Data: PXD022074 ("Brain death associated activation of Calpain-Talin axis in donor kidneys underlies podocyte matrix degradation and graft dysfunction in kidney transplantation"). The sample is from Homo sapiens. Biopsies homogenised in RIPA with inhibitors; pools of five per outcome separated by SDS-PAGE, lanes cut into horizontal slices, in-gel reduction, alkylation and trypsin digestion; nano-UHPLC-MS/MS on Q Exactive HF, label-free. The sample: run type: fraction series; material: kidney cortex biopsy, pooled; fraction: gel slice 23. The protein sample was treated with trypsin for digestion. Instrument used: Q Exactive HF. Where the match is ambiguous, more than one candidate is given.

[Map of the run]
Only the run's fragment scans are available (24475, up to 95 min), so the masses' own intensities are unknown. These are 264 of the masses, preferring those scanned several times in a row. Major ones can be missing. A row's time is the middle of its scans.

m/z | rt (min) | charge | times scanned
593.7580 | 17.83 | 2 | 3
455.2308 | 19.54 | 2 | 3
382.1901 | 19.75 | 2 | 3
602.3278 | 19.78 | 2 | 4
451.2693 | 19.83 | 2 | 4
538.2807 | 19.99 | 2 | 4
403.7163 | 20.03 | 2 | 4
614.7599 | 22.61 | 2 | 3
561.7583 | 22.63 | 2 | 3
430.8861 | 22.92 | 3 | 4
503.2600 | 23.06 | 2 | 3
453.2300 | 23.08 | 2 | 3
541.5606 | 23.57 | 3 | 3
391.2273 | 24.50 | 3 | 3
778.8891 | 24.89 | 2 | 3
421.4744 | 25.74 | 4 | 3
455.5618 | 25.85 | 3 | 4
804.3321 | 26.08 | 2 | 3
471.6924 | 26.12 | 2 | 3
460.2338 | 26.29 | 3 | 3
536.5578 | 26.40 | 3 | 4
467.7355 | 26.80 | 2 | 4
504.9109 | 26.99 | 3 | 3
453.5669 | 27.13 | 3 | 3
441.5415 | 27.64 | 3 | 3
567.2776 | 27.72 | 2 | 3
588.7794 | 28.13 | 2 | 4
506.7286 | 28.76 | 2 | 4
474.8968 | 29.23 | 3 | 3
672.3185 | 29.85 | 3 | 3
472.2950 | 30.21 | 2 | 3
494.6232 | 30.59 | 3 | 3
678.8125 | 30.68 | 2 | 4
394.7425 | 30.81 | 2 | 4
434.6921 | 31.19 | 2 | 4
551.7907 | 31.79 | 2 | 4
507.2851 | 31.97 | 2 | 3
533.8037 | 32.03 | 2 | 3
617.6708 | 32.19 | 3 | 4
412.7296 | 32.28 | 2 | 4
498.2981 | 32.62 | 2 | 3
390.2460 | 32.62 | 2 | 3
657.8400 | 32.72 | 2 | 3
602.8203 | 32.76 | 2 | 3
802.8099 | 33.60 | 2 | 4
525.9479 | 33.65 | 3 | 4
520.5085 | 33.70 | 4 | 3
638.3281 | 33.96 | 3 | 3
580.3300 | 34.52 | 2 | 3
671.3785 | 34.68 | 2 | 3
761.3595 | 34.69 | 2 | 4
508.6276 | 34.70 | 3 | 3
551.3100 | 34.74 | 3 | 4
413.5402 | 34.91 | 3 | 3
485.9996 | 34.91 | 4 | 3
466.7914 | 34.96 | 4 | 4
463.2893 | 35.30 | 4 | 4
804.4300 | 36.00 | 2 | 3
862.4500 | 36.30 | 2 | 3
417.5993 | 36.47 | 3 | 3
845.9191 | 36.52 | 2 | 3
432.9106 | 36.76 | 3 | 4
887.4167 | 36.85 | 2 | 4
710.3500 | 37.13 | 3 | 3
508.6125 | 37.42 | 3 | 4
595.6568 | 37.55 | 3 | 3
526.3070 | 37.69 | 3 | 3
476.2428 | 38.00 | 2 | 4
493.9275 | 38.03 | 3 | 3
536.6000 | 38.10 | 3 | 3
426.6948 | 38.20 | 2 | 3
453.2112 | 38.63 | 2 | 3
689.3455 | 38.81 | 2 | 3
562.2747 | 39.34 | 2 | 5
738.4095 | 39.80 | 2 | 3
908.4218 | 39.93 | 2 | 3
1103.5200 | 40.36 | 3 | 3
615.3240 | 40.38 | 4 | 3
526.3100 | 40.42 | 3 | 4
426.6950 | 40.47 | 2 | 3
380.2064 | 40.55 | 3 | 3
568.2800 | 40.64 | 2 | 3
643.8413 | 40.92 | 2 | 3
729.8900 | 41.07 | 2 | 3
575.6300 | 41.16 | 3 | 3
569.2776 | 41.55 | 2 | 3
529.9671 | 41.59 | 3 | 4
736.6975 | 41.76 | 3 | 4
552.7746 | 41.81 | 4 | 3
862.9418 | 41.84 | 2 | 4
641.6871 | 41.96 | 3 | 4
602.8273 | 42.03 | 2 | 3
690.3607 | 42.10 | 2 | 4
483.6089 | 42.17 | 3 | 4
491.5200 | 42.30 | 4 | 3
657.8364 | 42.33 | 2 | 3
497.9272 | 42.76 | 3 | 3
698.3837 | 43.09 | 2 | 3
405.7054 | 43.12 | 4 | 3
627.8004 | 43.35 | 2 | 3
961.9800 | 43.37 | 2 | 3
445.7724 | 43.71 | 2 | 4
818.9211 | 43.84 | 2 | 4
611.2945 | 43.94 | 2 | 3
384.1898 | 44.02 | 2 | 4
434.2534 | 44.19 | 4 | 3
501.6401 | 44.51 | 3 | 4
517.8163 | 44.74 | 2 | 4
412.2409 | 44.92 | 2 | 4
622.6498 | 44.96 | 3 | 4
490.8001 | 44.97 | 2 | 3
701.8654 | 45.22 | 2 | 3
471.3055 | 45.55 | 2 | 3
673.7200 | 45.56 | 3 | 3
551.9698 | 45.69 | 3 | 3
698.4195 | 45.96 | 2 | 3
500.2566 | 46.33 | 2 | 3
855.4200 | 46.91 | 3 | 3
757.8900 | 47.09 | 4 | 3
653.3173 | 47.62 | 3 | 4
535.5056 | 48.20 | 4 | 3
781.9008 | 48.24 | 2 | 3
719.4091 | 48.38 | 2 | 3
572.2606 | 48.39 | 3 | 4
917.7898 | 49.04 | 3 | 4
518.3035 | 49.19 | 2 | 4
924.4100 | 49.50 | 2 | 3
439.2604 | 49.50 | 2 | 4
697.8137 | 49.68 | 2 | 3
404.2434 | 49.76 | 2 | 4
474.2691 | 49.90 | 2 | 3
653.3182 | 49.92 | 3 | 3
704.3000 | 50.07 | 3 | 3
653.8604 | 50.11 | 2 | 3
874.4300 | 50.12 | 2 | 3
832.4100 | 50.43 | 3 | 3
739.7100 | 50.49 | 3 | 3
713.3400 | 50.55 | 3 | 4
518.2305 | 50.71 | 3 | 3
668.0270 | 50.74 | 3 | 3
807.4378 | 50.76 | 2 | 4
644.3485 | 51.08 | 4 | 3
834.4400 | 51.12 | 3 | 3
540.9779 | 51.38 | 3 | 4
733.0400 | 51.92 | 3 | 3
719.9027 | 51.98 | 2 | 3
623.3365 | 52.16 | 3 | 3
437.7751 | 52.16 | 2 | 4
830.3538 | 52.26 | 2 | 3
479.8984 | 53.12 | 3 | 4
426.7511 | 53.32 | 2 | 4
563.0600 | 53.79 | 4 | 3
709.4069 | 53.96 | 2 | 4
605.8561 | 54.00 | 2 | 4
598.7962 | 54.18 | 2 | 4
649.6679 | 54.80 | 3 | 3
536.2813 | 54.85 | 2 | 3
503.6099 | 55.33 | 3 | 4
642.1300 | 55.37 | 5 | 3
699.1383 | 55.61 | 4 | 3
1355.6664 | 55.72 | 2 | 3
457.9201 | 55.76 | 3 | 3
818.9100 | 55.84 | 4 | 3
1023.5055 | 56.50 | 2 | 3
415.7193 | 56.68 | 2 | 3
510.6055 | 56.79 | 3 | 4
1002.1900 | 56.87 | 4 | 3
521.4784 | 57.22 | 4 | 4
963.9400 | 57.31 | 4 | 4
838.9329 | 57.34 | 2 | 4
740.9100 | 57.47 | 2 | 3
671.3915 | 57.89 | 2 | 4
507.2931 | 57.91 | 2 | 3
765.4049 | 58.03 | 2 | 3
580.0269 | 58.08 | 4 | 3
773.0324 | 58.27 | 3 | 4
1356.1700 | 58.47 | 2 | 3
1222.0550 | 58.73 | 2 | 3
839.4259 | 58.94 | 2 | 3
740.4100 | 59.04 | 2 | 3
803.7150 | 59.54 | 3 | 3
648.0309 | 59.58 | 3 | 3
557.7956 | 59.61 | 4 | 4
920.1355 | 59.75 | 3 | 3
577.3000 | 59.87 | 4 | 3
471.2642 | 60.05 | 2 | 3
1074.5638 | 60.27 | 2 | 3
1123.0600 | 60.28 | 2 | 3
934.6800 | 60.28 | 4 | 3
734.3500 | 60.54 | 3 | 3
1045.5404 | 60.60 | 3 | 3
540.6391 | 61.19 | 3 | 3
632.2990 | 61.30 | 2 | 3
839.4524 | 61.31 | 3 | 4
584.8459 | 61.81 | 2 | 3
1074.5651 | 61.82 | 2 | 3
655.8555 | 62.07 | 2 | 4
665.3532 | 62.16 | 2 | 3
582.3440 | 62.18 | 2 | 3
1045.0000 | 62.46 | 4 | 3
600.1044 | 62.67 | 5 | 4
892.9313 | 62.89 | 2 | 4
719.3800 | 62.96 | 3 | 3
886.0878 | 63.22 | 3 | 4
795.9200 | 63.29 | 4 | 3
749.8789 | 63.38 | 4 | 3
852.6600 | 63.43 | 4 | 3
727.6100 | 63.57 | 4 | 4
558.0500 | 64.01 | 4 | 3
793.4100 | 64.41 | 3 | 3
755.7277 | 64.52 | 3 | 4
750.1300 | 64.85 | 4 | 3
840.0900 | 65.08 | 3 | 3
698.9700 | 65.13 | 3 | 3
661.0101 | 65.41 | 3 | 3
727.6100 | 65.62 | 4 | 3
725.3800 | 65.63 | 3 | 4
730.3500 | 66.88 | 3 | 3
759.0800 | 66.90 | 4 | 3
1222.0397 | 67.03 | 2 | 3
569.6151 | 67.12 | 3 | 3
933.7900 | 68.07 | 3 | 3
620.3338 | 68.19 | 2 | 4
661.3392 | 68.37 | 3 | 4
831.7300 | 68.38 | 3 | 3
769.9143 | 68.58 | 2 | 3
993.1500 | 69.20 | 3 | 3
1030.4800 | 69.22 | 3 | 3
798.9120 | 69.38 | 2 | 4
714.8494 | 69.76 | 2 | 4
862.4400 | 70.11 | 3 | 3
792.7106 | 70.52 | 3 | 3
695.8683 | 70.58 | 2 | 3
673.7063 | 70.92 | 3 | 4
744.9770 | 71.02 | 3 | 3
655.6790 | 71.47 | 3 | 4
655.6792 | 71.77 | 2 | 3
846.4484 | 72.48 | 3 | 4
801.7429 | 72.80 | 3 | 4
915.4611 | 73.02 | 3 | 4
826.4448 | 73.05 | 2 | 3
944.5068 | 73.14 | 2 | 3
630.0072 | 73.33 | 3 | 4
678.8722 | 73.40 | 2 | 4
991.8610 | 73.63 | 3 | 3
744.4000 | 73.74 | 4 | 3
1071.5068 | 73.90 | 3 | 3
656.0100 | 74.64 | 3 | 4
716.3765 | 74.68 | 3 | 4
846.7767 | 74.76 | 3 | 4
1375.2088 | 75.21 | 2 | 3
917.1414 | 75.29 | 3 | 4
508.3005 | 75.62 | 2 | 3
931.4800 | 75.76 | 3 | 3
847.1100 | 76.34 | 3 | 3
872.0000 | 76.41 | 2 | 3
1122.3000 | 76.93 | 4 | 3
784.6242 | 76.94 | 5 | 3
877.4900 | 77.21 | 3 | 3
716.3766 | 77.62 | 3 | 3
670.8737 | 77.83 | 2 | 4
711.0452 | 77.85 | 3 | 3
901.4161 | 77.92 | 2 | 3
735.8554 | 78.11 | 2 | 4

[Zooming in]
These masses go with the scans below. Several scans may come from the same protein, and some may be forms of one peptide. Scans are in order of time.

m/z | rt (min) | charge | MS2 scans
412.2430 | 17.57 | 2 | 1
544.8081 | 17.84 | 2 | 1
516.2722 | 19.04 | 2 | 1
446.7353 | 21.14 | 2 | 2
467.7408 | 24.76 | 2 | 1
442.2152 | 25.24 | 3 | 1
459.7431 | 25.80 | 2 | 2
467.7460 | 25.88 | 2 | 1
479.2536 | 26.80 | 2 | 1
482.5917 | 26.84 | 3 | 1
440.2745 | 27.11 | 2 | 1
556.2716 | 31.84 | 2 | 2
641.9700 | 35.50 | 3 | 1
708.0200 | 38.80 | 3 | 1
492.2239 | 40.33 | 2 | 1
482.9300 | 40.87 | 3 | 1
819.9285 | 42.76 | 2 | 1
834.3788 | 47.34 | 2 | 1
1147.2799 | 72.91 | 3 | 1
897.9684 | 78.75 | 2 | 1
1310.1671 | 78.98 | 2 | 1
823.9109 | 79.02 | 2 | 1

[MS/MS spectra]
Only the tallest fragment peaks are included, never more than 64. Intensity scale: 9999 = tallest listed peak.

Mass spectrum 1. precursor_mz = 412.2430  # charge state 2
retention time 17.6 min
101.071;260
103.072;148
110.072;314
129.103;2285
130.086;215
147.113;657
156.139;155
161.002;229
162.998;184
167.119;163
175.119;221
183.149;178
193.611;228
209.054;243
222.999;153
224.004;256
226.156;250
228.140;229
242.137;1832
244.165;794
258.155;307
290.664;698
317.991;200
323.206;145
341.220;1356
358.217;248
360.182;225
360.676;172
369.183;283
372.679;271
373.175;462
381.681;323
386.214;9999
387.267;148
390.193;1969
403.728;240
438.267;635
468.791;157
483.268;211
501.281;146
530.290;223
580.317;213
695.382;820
Matched peaks: y1 (147.113); y2 (244.165); y3 (341.220); y4 (438.267); b2 (258.155); b3 (386.214); b4 (483.268); b4^2+ (242.137); b5 (580.317); b5^2+ (290.664); y1-H2O (129.103); y1-NH3 (130.086); y2-H2O (226.156); y3-H2O (323.206); b3-NH3 (369.183); a3 (358.217); p-NH3^2+ (403.728); imm. Q (101.071)
Suggested sequence: RTQPPPK (prob. 0.99)
From: NADH dehydrogenase [ubiquinone] 1 alpha subcomplex subunit 7 (NDUFA7, O95182)

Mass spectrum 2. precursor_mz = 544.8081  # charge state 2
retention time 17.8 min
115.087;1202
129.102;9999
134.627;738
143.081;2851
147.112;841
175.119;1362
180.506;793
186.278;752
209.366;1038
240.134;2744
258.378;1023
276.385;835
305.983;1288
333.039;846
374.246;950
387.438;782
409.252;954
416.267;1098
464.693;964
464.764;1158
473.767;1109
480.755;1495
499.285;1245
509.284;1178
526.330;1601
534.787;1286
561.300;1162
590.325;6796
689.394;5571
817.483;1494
Matched peaks: y1 (147.112); y3 (374.246); y5 (590.325); y6 (689.394); y7 (817.483); y7^2+ (409.252); y8^2+ (473.767); y9^2+ (509.284); b2 (143.081); b5 (499.285); y1-H2O (129.102); y8-H2O^2+ (464.764); a2 (115.087)
Suggested sequence: AAEKVSEARK (prob. 0.99)
From: V-type proton ATPase subunit G 1 (ATP6V1G1, O75348)

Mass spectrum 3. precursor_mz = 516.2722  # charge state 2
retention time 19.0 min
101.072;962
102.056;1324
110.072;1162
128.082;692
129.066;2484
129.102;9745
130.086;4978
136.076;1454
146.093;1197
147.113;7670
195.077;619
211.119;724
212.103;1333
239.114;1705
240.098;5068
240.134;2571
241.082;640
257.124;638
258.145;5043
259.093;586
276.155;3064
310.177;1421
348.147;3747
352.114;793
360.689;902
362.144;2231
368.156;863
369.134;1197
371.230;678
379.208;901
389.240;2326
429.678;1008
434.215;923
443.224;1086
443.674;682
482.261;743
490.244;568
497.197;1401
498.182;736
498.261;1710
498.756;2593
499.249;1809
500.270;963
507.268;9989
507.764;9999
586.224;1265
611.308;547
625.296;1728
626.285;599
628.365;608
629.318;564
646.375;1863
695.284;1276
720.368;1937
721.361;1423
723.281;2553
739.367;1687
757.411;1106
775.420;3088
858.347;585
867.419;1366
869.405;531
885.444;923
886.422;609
Matched peaks: y1 (147.113); y2 (276.155); y3 (389.240); y5 (646.375); y6 (775.420); b2 (257.124); b7^2+ (443.224); y1-H2O (129.102); y1-NH3 (130.086); y2-H2O (258.145); y3-H2O (371.230); y5-H2O (628.365); y6-H2O (757.411); y6-H2O^2+ (379.208); b2-H2O (239.114); b2-NH3 (240.098); b3-H2O (368.156); b4-H2O (497.197); b4-NH3 (498.182); b5-H2O (625.296); b5-NH3 (626.285); b6-NH3 (739.367); b7-H2O (867.419); b7-H2O^2+ (434.215); a1 (101.072); p-H2O^2+ (507.268); p-NH3^2+ (507.764); internal EE-H2O (241.082); internal EE (259.093); internal EEKI (500.270); imm. E (102.056)
Suggested sequence: QQEEKIEK (prob. 0.98)
From: Tubulin-specific chaperone A (TBCA, O75347)

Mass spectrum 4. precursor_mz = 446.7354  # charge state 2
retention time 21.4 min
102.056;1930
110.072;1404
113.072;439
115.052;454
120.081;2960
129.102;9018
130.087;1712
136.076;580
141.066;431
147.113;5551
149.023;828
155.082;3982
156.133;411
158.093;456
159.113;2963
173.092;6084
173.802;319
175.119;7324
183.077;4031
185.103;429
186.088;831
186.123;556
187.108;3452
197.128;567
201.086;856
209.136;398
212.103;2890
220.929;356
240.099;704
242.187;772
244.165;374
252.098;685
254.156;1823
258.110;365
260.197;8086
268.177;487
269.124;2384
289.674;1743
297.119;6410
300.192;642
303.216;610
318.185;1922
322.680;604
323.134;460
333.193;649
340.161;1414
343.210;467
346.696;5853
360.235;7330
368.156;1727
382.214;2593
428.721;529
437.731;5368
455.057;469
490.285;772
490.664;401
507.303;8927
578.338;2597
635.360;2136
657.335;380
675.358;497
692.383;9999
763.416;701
Matched peaks: y1 (175.119); y2 (303.216); y3 (360.235); y4 (507.303); y4^2+ (254.156); y5 (578.338); y5^2+ (289.674); y6 (635.360); y6^2+ (318.185); y7 (692.383); y7^2+ (346.696); y8 (763.416); y8^2+ (382.214); b2 (201.086); b3 (258.110); y1-NH3 (158.093); y3-NH3 (343.210); y7-NH3 (675.358); b2-H2O (183.077); b3-H2O (240.099); b4-H2O (297.119); b5-H2O (368.156); a1 (102.056); a2 (173.092); p-H2O^2+ (437.731); internal AGG (186.088); internal GK (186.123); internal FGK (333.193); imm. F (120.081)
Suggested sequence: EAGGAFGKR (prob. 0.99)
From: ATPase inhibitor, mitochondrial (ATP5IF1, Q9UII2)

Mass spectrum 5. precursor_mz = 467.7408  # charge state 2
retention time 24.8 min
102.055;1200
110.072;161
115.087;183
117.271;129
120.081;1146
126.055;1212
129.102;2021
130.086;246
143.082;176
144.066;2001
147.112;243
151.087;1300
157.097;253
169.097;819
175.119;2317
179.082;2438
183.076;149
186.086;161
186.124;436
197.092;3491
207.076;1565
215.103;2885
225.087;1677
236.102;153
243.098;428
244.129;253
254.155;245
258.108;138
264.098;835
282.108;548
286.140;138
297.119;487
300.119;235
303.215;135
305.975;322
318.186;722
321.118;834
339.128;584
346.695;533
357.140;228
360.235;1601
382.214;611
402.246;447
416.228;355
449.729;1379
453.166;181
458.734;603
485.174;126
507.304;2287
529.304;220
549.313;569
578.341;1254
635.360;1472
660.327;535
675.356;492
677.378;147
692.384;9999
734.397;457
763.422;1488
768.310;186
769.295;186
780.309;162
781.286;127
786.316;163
Relative to scan 4, the neutral mass is about 42.01 Da heavier. The peaks in common include scan 4's y4^2+, y5, y6, y6^2+, y7, y7^2+, y8 and y8^2+. Moved by the same mass: scan 4's b2 to 243.098, b3 to 300.119.
Matched peaks: y1 (175.119); y2 (303.215); y3 (360.235); y4 (507.304); y4^2+ (254.155); y5 (578.341); y6 (635.360); y6^2+ (318.186); y7 (692.384); y7^2+ (346.695); y8 (763.422); y8^2+ (382.214); b2 (243.098); b3 (300.119); b4 (357.140); y7-NH3 (675.356); b2-H2O (225.087); b3-H2O (282.108); b4-H2O (339.128); a1 (144.066); a2 (215.103); p-H2O^2+ (458.734); internal AGG (186.086); internal GK (186.124); imm. E (102.055); imm. F (120.081)
Suggested sequence: (ac)-EAGGAFGKR (prob. 0.85)
From: ATPase inhibitor, mitochondrial (ATP5IF1, Q9UII2)

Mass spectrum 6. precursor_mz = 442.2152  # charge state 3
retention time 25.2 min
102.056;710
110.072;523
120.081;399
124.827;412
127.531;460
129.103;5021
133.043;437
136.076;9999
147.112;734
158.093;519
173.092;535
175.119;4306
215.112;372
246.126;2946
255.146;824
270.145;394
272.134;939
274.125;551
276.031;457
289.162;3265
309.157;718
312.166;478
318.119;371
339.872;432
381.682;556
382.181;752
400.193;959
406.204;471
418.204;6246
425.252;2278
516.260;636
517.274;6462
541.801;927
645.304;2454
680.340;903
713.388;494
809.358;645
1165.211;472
Matched peaks: y1 (175.119); y2 (289.162); y3 (418.204); y4 (517.274); y5 (680.340); b2 (274.125); b4 (516.260); b5 (645.304); y1-NH3 (158.093); y2-NH3 (272.134); y3-H2O (400.193); a1 (133.043); a2 (246.126); imm. E (102.056); imm. Y (136.076)
Suggested sequence: C(cam)LKNEYVENR (prob. 0.99)
From: COX assembly mitochondrial protein 2 homolog (CMC2, Q9NRP2)

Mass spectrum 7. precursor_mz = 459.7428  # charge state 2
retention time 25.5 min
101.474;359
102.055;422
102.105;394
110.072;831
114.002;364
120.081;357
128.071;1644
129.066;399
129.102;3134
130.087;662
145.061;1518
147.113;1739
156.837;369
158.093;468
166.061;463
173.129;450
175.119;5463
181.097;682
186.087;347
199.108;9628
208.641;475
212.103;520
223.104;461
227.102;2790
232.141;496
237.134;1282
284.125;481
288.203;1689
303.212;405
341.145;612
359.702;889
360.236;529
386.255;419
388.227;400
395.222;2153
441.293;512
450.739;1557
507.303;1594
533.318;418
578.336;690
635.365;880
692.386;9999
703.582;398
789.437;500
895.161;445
Matched peaks: -
Suggested sequence: not identified

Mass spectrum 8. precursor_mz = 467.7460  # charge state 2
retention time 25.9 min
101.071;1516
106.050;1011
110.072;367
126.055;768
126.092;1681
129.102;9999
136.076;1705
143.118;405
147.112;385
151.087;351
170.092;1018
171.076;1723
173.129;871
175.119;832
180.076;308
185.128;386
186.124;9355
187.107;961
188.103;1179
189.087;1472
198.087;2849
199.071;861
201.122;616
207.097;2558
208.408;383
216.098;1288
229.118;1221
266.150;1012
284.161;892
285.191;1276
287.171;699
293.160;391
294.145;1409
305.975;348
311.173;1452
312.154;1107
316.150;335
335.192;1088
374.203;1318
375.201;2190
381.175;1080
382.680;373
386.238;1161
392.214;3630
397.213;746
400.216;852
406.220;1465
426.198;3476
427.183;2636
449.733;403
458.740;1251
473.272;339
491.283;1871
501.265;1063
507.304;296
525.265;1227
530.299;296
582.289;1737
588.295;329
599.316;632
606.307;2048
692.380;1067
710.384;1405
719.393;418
Matched peaks: y1 (106.050); y2 (207.097); y3 (335.192); y4 (392.214); y5 (491.283); y6 (606.307); y7 (719.393); b2 (216.098); y2-H2O (189.087); y4-H2O (374.203); y5-H2O (473.272); y6-H2O (588.295); b2-H2O (198.087); b2-NH3 (199.071); b3-H2O (311.173); b3-NH3 (312.154); b4-H2O (426.198); b4-NH3 (427.183); b5-H2O (525.265); b6-H2O (582.289); b7-H2O (710.384); b8-H2O^2+ (406.220); a1 (101.071); a2 (188.103); p-H2O^2+ (458.740); internal SI-CO (173.129); internal GK (186.124); internal SI (201.122); internal ID (229.118); internal VGK (285.191); internal GKT (287.171); internal SID (316.150); internal VGKT (386.238); internal DVGK (400.216)
Suggested sequence: QSIDVGKTS (prob. 0.99)
From: Adrenodoxin, mitochondrial (FDX1, P10109)

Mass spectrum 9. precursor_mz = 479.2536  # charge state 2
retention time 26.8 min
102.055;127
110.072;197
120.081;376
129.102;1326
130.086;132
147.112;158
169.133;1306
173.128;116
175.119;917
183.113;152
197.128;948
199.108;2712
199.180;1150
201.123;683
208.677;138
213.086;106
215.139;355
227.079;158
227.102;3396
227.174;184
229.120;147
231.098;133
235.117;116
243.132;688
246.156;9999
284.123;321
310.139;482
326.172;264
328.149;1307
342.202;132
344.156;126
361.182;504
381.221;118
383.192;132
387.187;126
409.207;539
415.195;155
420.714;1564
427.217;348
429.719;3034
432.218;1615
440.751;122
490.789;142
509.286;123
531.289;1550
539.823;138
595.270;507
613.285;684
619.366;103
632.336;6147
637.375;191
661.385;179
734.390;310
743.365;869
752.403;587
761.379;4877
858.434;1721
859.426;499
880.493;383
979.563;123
Matched peaks: y1 (175.119); y2 (246.156); y3 (361.182); y4 (432.218); y5 (531.289); y6 (632.336); y7 (761.379); y8 (858.434); y8^2+ (429.719); b2 (197.128); b3 (326.172); b4 (427.217); y3-NH3 (344.156); y4-NH3 (415.195); y7-H2O (743.365); y8-H2O^2+ (420.714); b4-H2O (409.207); a2 (169.133); internal TV-CO (173.128); internal TV-H2O (183.113); internal PE-CO (199.108); internal TV (201.123); internal ET-H2O (213.086); internal PE (227.102); internal ET (231.098); internal PET-H2O (310.139); internal PET (328.149); internal TVAD (387.187); internal PETVAD (613.285); imm. E (102.055)
Suggested sequence: VPETVADAR (prob. 0.99)
From: Adrenodoxin, mitochondrial (FDX1, P10109)
Probable second peptide in the scan: ILEVVKDKAGPHK [z=3] - y1 (147.112); b2 (227.174); y5 (509.286); y6 (637.375); y7 (752.403); y9 (979.563)

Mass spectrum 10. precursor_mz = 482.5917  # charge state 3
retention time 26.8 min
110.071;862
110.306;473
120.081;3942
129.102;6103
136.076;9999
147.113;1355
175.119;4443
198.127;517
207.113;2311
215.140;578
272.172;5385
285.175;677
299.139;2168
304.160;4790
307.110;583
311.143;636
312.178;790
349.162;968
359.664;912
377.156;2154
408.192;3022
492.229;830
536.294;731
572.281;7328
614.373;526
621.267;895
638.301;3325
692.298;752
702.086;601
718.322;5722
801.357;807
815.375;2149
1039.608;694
Matched peaks: y1 (147.113); y4 (492.229); y5 (621.267); y5^2+ (311.143); y6 (718.322); y6^2+ (359.664); y7 (815.375); y7^2+ (408.192); b2^2+ (129.102); b5-NH3 (614.373); imm. F (120.081)
Suggested sequence: KKLFNPPEESEK (prob. 0.99)
From: COX assembly mitochondrial protein 2 homolog (CMC2, Q9NRP2)

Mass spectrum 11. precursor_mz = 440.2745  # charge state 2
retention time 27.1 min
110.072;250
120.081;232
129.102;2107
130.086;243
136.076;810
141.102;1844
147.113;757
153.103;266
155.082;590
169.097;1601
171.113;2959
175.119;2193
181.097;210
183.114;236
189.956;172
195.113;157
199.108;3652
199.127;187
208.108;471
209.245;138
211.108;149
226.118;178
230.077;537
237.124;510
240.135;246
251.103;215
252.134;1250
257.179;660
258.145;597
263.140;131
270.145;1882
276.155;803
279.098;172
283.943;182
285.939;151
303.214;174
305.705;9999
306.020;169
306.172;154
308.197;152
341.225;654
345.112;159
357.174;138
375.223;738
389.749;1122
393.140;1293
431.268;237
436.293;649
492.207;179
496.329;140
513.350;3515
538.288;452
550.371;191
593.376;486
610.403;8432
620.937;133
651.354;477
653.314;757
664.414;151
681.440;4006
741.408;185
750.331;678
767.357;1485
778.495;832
Matched peaks: y1 (175.119); y2 (303.214); y4 (513.350); y4^2+ (257.179); y5 (610.403); y5^2+ (305.705); y6 (681.440); y6^2+ (341.225); y7 (778.495); y7^2+ (389.749); b2 (199.108); b3 (270.145); y4-NH3 (496.329); y5-NH3 (593.376); y6-NH3 (664.414); b2-H2O (181.097); b3-H2O (252.134); a2 (171.113); p-H2O^2+ (431.268); internal PA-CO (141.102); internal PA (169.097); internal PP (195.113); internal PPI (308.197); internal PPIK (436.293)
Suggested sequence: TPAPPIKR (prob. 0.99)
From: NADH dehydrogenase [ubiquinone] 1 alpha subcomplex subunit 7 (NDUFA7, O95182)

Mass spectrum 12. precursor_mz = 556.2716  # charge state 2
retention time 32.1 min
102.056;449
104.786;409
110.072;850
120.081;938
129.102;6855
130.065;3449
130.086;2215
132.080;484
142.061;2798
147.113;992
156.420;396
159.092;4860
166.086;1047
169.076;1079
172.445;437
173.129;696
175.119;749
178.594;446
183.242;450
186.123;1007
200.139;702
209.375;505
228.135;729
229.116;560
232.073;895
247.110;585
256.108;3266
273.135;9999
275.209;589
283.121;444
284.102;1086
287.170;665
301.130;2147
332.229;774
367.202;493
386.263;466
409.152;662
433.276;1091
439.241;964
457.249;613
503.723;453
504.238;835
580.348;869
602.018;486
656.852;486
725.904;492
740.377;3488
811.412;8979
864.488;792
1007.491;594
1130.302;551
Matched peaks: y1 (147.113); y2 (275.209); y3 (332.229); y4 (433.276); y5 (580.348); y6 (740.377); y7 (811.412); b2 (301.130); y1-H2O (129.102); y1-NH3 (130.086); b2-H2O (283.121); b2-NH3 (284.102); a2 (273.135); internal GK (186.123); internal AC(cam) (232.073); internal TGK (287.170); internal C(cam)FT (409.152); imm. F (120.081); imm. W (159.092)
Suggested sequence: NWAC(cam)FTGKK (prob. 0.99)
From: Dipeptidyl peptidase 1 (CTSC, P53634)

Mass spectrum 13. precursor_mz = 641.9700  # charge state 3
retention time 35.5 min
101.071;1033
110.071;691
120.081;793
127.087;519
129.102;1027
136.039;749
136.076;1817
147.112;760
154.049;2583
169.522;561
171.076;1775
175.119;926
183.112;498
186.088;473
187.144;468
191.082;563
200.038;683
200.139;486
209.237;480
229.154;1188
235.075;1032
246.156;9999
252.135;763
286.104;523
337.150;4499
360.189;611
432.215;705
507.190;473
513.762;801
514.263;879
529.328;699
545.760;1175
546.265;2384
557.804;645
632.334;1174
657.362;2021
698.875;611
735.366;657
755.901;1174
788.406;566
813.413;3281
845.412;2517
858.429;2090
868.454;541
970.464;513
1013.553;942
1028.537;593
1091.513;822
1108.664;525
Against scan 9, this peptide measures about 966.40 Da heavier. The peaks in common include that scan's y1, y2, y4, y6 and y8.
Matched peaks: y1 (175.119); y2 (246.156); y4 (432.215); y6 (632.334); y8 (858.429); y12^2+ (657.362); y15^2+ (845.412); b2 (235.075); y5-NH3 (514.263); y15-CH4SO^2+ (813.413); b2-CH4SO (171.076); b3-CH4SO (286.104)
Suggested sequence: SM(ox)DNM(ox)TVRVPETVADAR (prob. 0.90)
From: Adrenodoxin, mitochondrial (FDX1, P10109)

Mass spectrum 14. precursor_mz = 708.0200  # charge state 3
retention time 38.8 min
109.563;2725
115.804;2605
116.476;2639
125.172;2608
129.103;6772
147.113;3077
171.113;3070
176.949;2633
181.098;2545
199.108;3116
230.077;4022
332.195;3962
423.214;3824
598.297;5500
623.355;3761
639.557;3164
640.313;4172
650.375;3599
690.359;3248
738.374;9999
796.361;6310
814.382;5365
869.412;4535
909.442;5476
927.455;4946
Matched peaks: y1 (147.113); y3 (332.195); y5 (623.355); y6 (738.374); y7 (869.412); y10^2+ (598.297); b5 (640.313); b7 (814.382); b8 (927.455); y1-H2O (129.103); b7-H2O (796.361); b8-H2O (909.442); internal PT-CO (171.113); internal PT-H2O (181.098); internal PT (199.108)
Suggested sequence: M(ox)LEHLSSLPTQMDYKGQK (prob. 0.90)
From: Signal peptidase complex subunit 1 (SPCS1, Q9Y6A9)

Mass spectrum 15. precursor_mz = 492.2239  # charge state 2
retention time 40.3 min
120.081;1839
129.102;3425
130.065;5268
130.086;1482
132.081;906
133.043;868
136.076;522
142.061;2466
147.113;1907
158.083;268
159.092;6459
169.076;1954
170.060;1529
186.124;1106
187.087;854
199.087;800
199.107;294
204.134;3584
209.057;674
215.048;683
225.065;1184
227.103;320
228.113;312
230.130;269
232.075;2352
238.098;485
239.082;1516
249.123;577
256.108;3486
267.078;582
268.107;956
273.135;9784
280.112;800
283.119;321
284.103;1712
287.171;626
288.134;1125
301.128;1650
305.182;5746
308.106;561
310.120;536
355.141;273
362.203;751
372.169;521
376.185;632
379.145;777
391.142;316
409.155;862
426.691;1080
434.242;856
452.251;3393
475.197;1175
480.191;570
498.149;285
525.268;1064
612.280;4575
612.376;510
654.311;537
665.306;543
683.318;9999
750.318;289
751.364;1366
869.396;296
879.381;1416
Against scan 12, this peptide measures about 128.10 Da lighter. The peaks in common include scan 12's b2 and y1. Shifted by that mass: that scan's y3 to 204.134 (y2 here), y4 to 305.182 (y3 here), y5 to 452.251 (y4 here), y6 to 612.280 (y5 here), y7 to 683.318 (y6 here).
Matched peaks: y1 (147.113); y2 (204.134); y3 (305.182); y4 (452.251); y5 (612.280); y6 (683.318); y7 (869.396); b2 (301.128); b3 (372.169); y1-H2O (129.102); y1-NH3 (130.086); y2-H2O (186.124); y3-H2O (287.171); y4-H2O (434.242); y6-H2O (665.306); y7-NH3^2+ (426.691); b2-H2O (283.119); b2-NH3 (284.103); b3-NH3 (355.141); a2 (273.135); internal AC(cam) (232.075); internal FT (249.123); internal C(cam)F-CO (280.112); internal C(cam)F (308.106); internal AC(cam)F (379.145); internal C(cam)FT-H2O (391.142); internal C(cam)FT (409.155); internal AC(cam)FT (480.191); imm. F (120.081); imm. C(cam) (133.043); imm. W (159.092)
Suggested sequence: NWAC(cam)FTGK (prob. 0.99)
From: Dipeptidyl peptidase 1 (CTSC, P53634)
Probable second peptide in the scan: VGDKVLLPEYGGTK [z=3] - y4 (362.203); y5 (525.268); b6 (612.376); y6 (654.311); y7 (751.364)

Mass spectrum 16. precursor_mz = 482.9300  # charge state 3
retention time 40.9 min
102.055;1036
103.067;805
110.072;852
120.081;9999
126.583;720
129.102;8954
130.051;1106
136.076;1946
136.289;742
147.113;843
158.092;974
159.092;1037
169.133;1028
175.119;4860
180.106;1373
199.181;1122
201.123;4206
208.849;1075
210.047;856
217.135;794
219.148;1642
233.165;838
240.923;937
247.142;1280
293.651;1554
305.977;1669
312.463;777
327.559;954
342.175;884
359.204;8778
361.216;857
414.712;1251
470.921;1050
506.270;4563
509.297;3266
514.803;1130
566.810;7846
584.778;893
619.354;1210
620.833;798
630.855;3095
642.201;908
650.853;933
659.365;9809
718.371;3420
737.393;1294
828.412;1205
Matched peaks: y1 (175.119); y3 (359.204); y3^2+ (180.106); y4 (506.270); y5 (619.354); y8^2+ (509.297); y9^2+ (566.810); y10^2+ (630.855); y11^2+ (659.365); b1 (130.051); b5^2+ (293.651); b7 (828.412); b7^2+ (414.712); y1-NH3 (158.092); y3-NH3 (342.175); y11-NH3^2+ (650.853); a1 (102.055); imm. F (120.081)
Suggested sequence: (ac)-SGKDRIEIFPSR (prob. 0.99)
From: V-type proton ATPase subunit D (ATP6V1D, Q9Y5K8)

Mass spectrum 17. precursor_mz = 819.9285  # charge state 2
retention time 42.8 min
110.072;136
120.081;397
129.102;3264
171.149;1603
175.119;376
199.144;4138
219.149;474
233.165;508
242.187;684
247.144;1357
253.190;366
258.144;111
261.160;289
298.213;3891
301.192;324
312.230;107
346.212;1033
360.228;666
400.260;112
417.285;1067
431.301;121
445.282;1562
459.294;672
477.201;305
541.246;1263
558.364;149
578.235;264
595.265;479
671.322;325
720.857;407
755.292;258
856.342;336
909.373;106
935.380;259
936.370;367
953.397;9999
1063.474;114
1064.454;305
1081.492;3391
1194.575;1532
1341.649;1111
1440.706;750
Matched peaks: y1 (175.119); y4 (595.265); y5 (755.292); y6 (856.342); y7 (953.397); y7^2+ (477.201); y8 (1081.492); y8^2+ (541.246); y9 (1194.575); y10 (1341.649); y10^2+ (671.322); y11 (1440.706); y11^2+ (720.857); b2 (199.144); b3 (298.213); b4 (445.282); b5 (558.364); y4-NH3 (578.235); y7-H2O (935.380); y7-NH3 (936.370); y8-H2O (1063.474); y8-NH3 (1064.454); a2 (171.149); a4 (417.285); internal VF-CO (219.149); internal FI-CO (233.165); internal IK (242.187); internal VF (247.144); internal FI (261.160); internal VVF (346.212); internal VFI (360.228); internal VVFI (459.294); imm. F (120.081)
Suggested sequence: VVVFIKPTC(cam)PYC(cam)R (prob. 0.99)
From: Glutaredoxin-1 (GLRX, P35754)

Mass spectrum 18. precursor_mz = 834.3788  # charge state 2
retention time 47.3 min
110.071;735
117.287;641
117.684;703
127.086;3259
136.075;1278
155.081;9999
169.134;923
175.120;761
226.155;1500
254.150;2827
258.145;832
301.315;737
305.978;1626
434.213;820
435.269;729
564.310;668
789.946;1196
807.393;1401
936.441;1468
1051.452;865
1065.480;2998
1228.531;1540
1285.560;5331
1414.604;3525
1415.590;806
Matched peaks: y1 (175.120); y3 (435.269); y4 (564.310); y6 (807.393); y7 (936.441); y8 (1065.480); y9 (1228.531); y10 (1285.560); y11 (1414.604); b2 (155.081); b3 (254.150); a2 (127.086); a3 (226.155); imm. Y (136.075)
Suggested sequence: GPVEGYEENEEFLR (prob. 0.99)
From: Multifunctional methyltransferase subunit TRM112-like protein (TRMT112, Q9UI30)

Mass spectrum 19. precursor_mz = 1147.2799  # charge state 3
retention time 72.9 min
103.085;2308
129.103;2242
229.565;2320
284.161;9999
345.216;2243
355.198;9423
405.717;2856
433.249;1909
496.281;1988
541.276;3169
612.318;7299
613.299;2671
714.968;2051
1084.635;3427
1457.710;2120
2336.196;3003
Matched peaks: y3 (345.216); y10 (1084.635); b3 (284.161); b4 (355.198); b5 (541.276); b6 (612.318); y1-H2O (129.103)
Suggested sequence: (ac)-LAGAWASEAYSPQGLKPVVSTEAPPIIFATPTK (prob. 0.40)
From: Cytochrome c oxidase subunit 7A2-like, mitochondrial (COX7A2L, O14548), if the peptide is right

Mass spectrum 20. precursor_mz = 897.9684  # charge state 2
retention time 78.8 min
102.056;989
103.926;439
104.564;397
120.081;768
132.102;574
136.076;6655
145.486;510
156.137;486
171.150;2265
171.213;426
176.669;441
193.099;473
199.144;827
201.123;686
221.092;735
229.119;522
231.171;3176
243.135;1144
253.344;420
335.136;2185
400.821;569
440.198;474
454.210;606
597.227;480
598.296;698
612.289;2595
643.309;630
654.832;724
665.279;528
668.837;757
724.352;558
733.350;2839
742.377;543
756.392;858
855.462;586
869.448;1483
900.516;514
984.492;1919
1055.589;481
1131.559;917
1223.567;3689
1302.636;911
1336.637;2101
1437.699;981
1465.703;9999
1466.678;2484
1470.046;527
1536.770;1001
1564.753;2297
Matched peaks: y1 (132.102); y2 (231.171); b2 (221.092); b3 (335.136); b5 (597.227); b10 (1223.567); b10^2+ (612.289); b11 (1336.637); b11^2+ (668.837); b12 (1465.703); b12^2+ (733.350); b13 (1564.753); b12-H2O^2+ (724.352); a2 (193.099); a12 (1437.699); a13 (1536.770); internal VV-CO (171.150); internal VV (199.144); internal DI-CO (201.123); internal DI (229.119); internal EL (243.135); imm. E (102.056); imm. F (120.081); imm. Y (136.076)
Suggested sequence: YGNFDILRDELEVVL (prob. 0.99)
From: Neprilysin (MME, P08473)

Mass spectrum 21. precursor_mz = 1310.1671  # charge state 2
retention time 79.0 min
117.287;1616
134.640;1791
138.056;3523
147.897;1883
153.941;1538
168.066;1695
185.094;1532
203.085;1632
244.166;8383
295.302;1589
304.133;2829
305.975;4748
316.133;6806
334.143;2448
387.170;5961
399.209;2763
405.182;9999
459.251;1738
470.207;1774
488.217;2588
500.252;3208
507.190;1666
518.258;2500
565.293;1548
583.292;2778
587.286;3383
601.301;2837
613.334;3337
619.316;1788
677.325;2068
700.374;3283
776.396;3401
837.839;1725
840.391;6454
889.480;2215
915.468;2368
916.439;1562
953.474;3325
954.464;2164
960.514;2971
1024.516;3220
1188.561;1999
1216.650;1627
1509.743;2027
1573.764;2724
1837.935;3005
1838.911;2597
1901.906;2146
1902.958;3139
Matched peaks: y2 (244.166); y4 (459.251); y6 (677.325); y7 (840.391); y8 (953.474); y9 (1024.516); y13 (1573.764); b3 (334.143); b4 (405.182); b5 (518.258); b6 (619.316); y6-CH4SO (613.334); y7-CH4SO (776.396); y8-CH4SO (889.480); y9-CH4SO (960.514); b2-H2O (185.094); b3-H2O (316.133); b4-H2O (387.170); b5-H2O (500.252); b6-H2O (601.301); b7-H2O (700.374); b10-H2O (915.468); internal MA (203.085); internal TMA (304.133)
Suggested sequence: TTMALTVGGTIYC(cam)LIALYM(ox)ASQPK (prob. 0.90)
From: Cytochrome c oxidase subunit 7A2-like, mitochondrial (COX7A2L, O14548)

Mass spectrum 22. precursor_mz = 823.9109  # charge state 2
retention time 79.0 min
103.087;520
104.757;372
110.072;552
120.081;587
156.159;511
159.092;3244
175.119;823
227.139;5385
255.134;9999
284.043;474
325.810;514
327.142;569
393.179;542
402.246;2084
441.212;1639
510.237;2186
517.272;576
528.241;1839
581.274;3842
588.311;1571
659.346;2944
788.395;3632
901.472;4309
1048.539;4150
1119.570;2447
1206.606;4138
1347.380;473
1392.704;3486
Matched peaks: y1 (175.119); y3 (402.246); y4 (517.272); y5 (588.311); y6 (659.346); y7 (788.395); y8 (901.472); y9 (1048.539); y10 (1119.570); y11 (1206.606); y12 (1392.704); b2 (255.134); b3 (441.212); b4 (528.241); b4-H2O (510.237); b5-H2O (581.274); a2 (227.139); imm. F (120.081); imm. W (159.092)
Suggested sequence: (+26)-VEWSAFLEAADNLR (prob. 0.90)
From: Multifunctional methyltransferase subunit TRM112-like protein (TRMT112, Q9UI30)

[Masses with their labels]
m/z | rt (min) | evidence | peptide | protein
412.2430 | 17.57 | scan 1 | RTQPPPK | NDUFA7
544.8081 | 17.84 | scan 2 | AAEKVSEARK | ATP6V1G1
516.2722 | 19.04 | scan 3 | QQEEKIEK | TBCA
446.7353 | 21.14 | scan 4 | EAGGAFGKR | ATP5IF1
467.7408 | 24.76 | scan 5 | (ac)-EAGGAFGKR | ATP5IF1
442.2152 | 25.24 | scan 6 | C(cam)LKNEYVENR | CMC2
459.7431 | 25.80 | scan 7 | unlabelled | -
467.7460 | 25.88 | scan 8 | QSIDVGKTS | FDX1
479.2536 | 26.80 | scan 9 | VPETVADAR | FDX1
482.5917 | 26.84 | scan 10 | KKLFNPPEESEK | CMC2
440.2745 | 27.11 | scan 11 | TPAPPIKR | NDUFA7
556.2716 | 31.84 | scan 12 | NWAC(cam)FTGKK | CTSC
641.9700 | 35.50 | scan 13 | SM(ox)DNM(ox)TVRVPETVADAR | FDX1
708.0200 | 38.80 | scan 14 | M(ox)LEHLSSLPTQMDYKGQK | SPCS1
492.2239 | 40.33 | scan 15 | NWAC(cam)FTGK | CTSC
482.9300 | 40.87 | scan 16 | (ac)-SGKDRIEIFPSR | ATP6V1D
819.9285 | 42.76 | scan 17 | VVVFIKPTC(cam)PYC(cam)R | GLRX
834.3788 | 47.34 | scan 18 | GPVEGYEENEEFLR | TRMT112
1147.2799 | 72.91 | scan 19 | (ac)-LAGAWASEAYSPQGLKPVVSTEAPPIIFATPTK (only a guess) | COX7A2L, if the peptide is right
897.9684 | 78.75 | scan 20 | YGNFDILRDELEVVL | MME
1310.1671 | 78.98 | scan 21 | TTMALTVGGTIYC(cam)LIALYM(ox)ASQPK | COX7A2L
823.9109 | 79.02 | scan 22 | (+26)-VEWSAFLEAADNLR | TRMT112

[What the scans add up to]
- Scans 1 and 11: 2 peptides of NADH dehydrogenase [ubiquinone] 1 alpha subcomplex subunit 7 (NDUFA7, O95182). These scans cover residues 34-40 and 96-103 of its 113 residues.
- Scans 6 and 10: 2 peptides of COX assembly mitochondrial protein 2 homolog (CMC2, Q9NRP2). These scans cover residues 47-56 and 68-79 of its 79 residues.
- Scans 8, 9 and 13: 3 peptides of Adrenodoxin, mitochondrial (FDX1, P10109). These scans cover residues 159-184 of its 184 residues.
- Scans 12 and 15: 2 peptides of Dipeptidyl peptidase 1 (CTSC, P53634). These scans cover residues 133-141 of its 463 residues.
- Scans 18 and 22: 2 peptides of Multifunctional methyltransferase subunit TRM112-like protein (TRMT112, Q9UI30). These scans cover residues 49-62 and 69-82 of its 125 residues.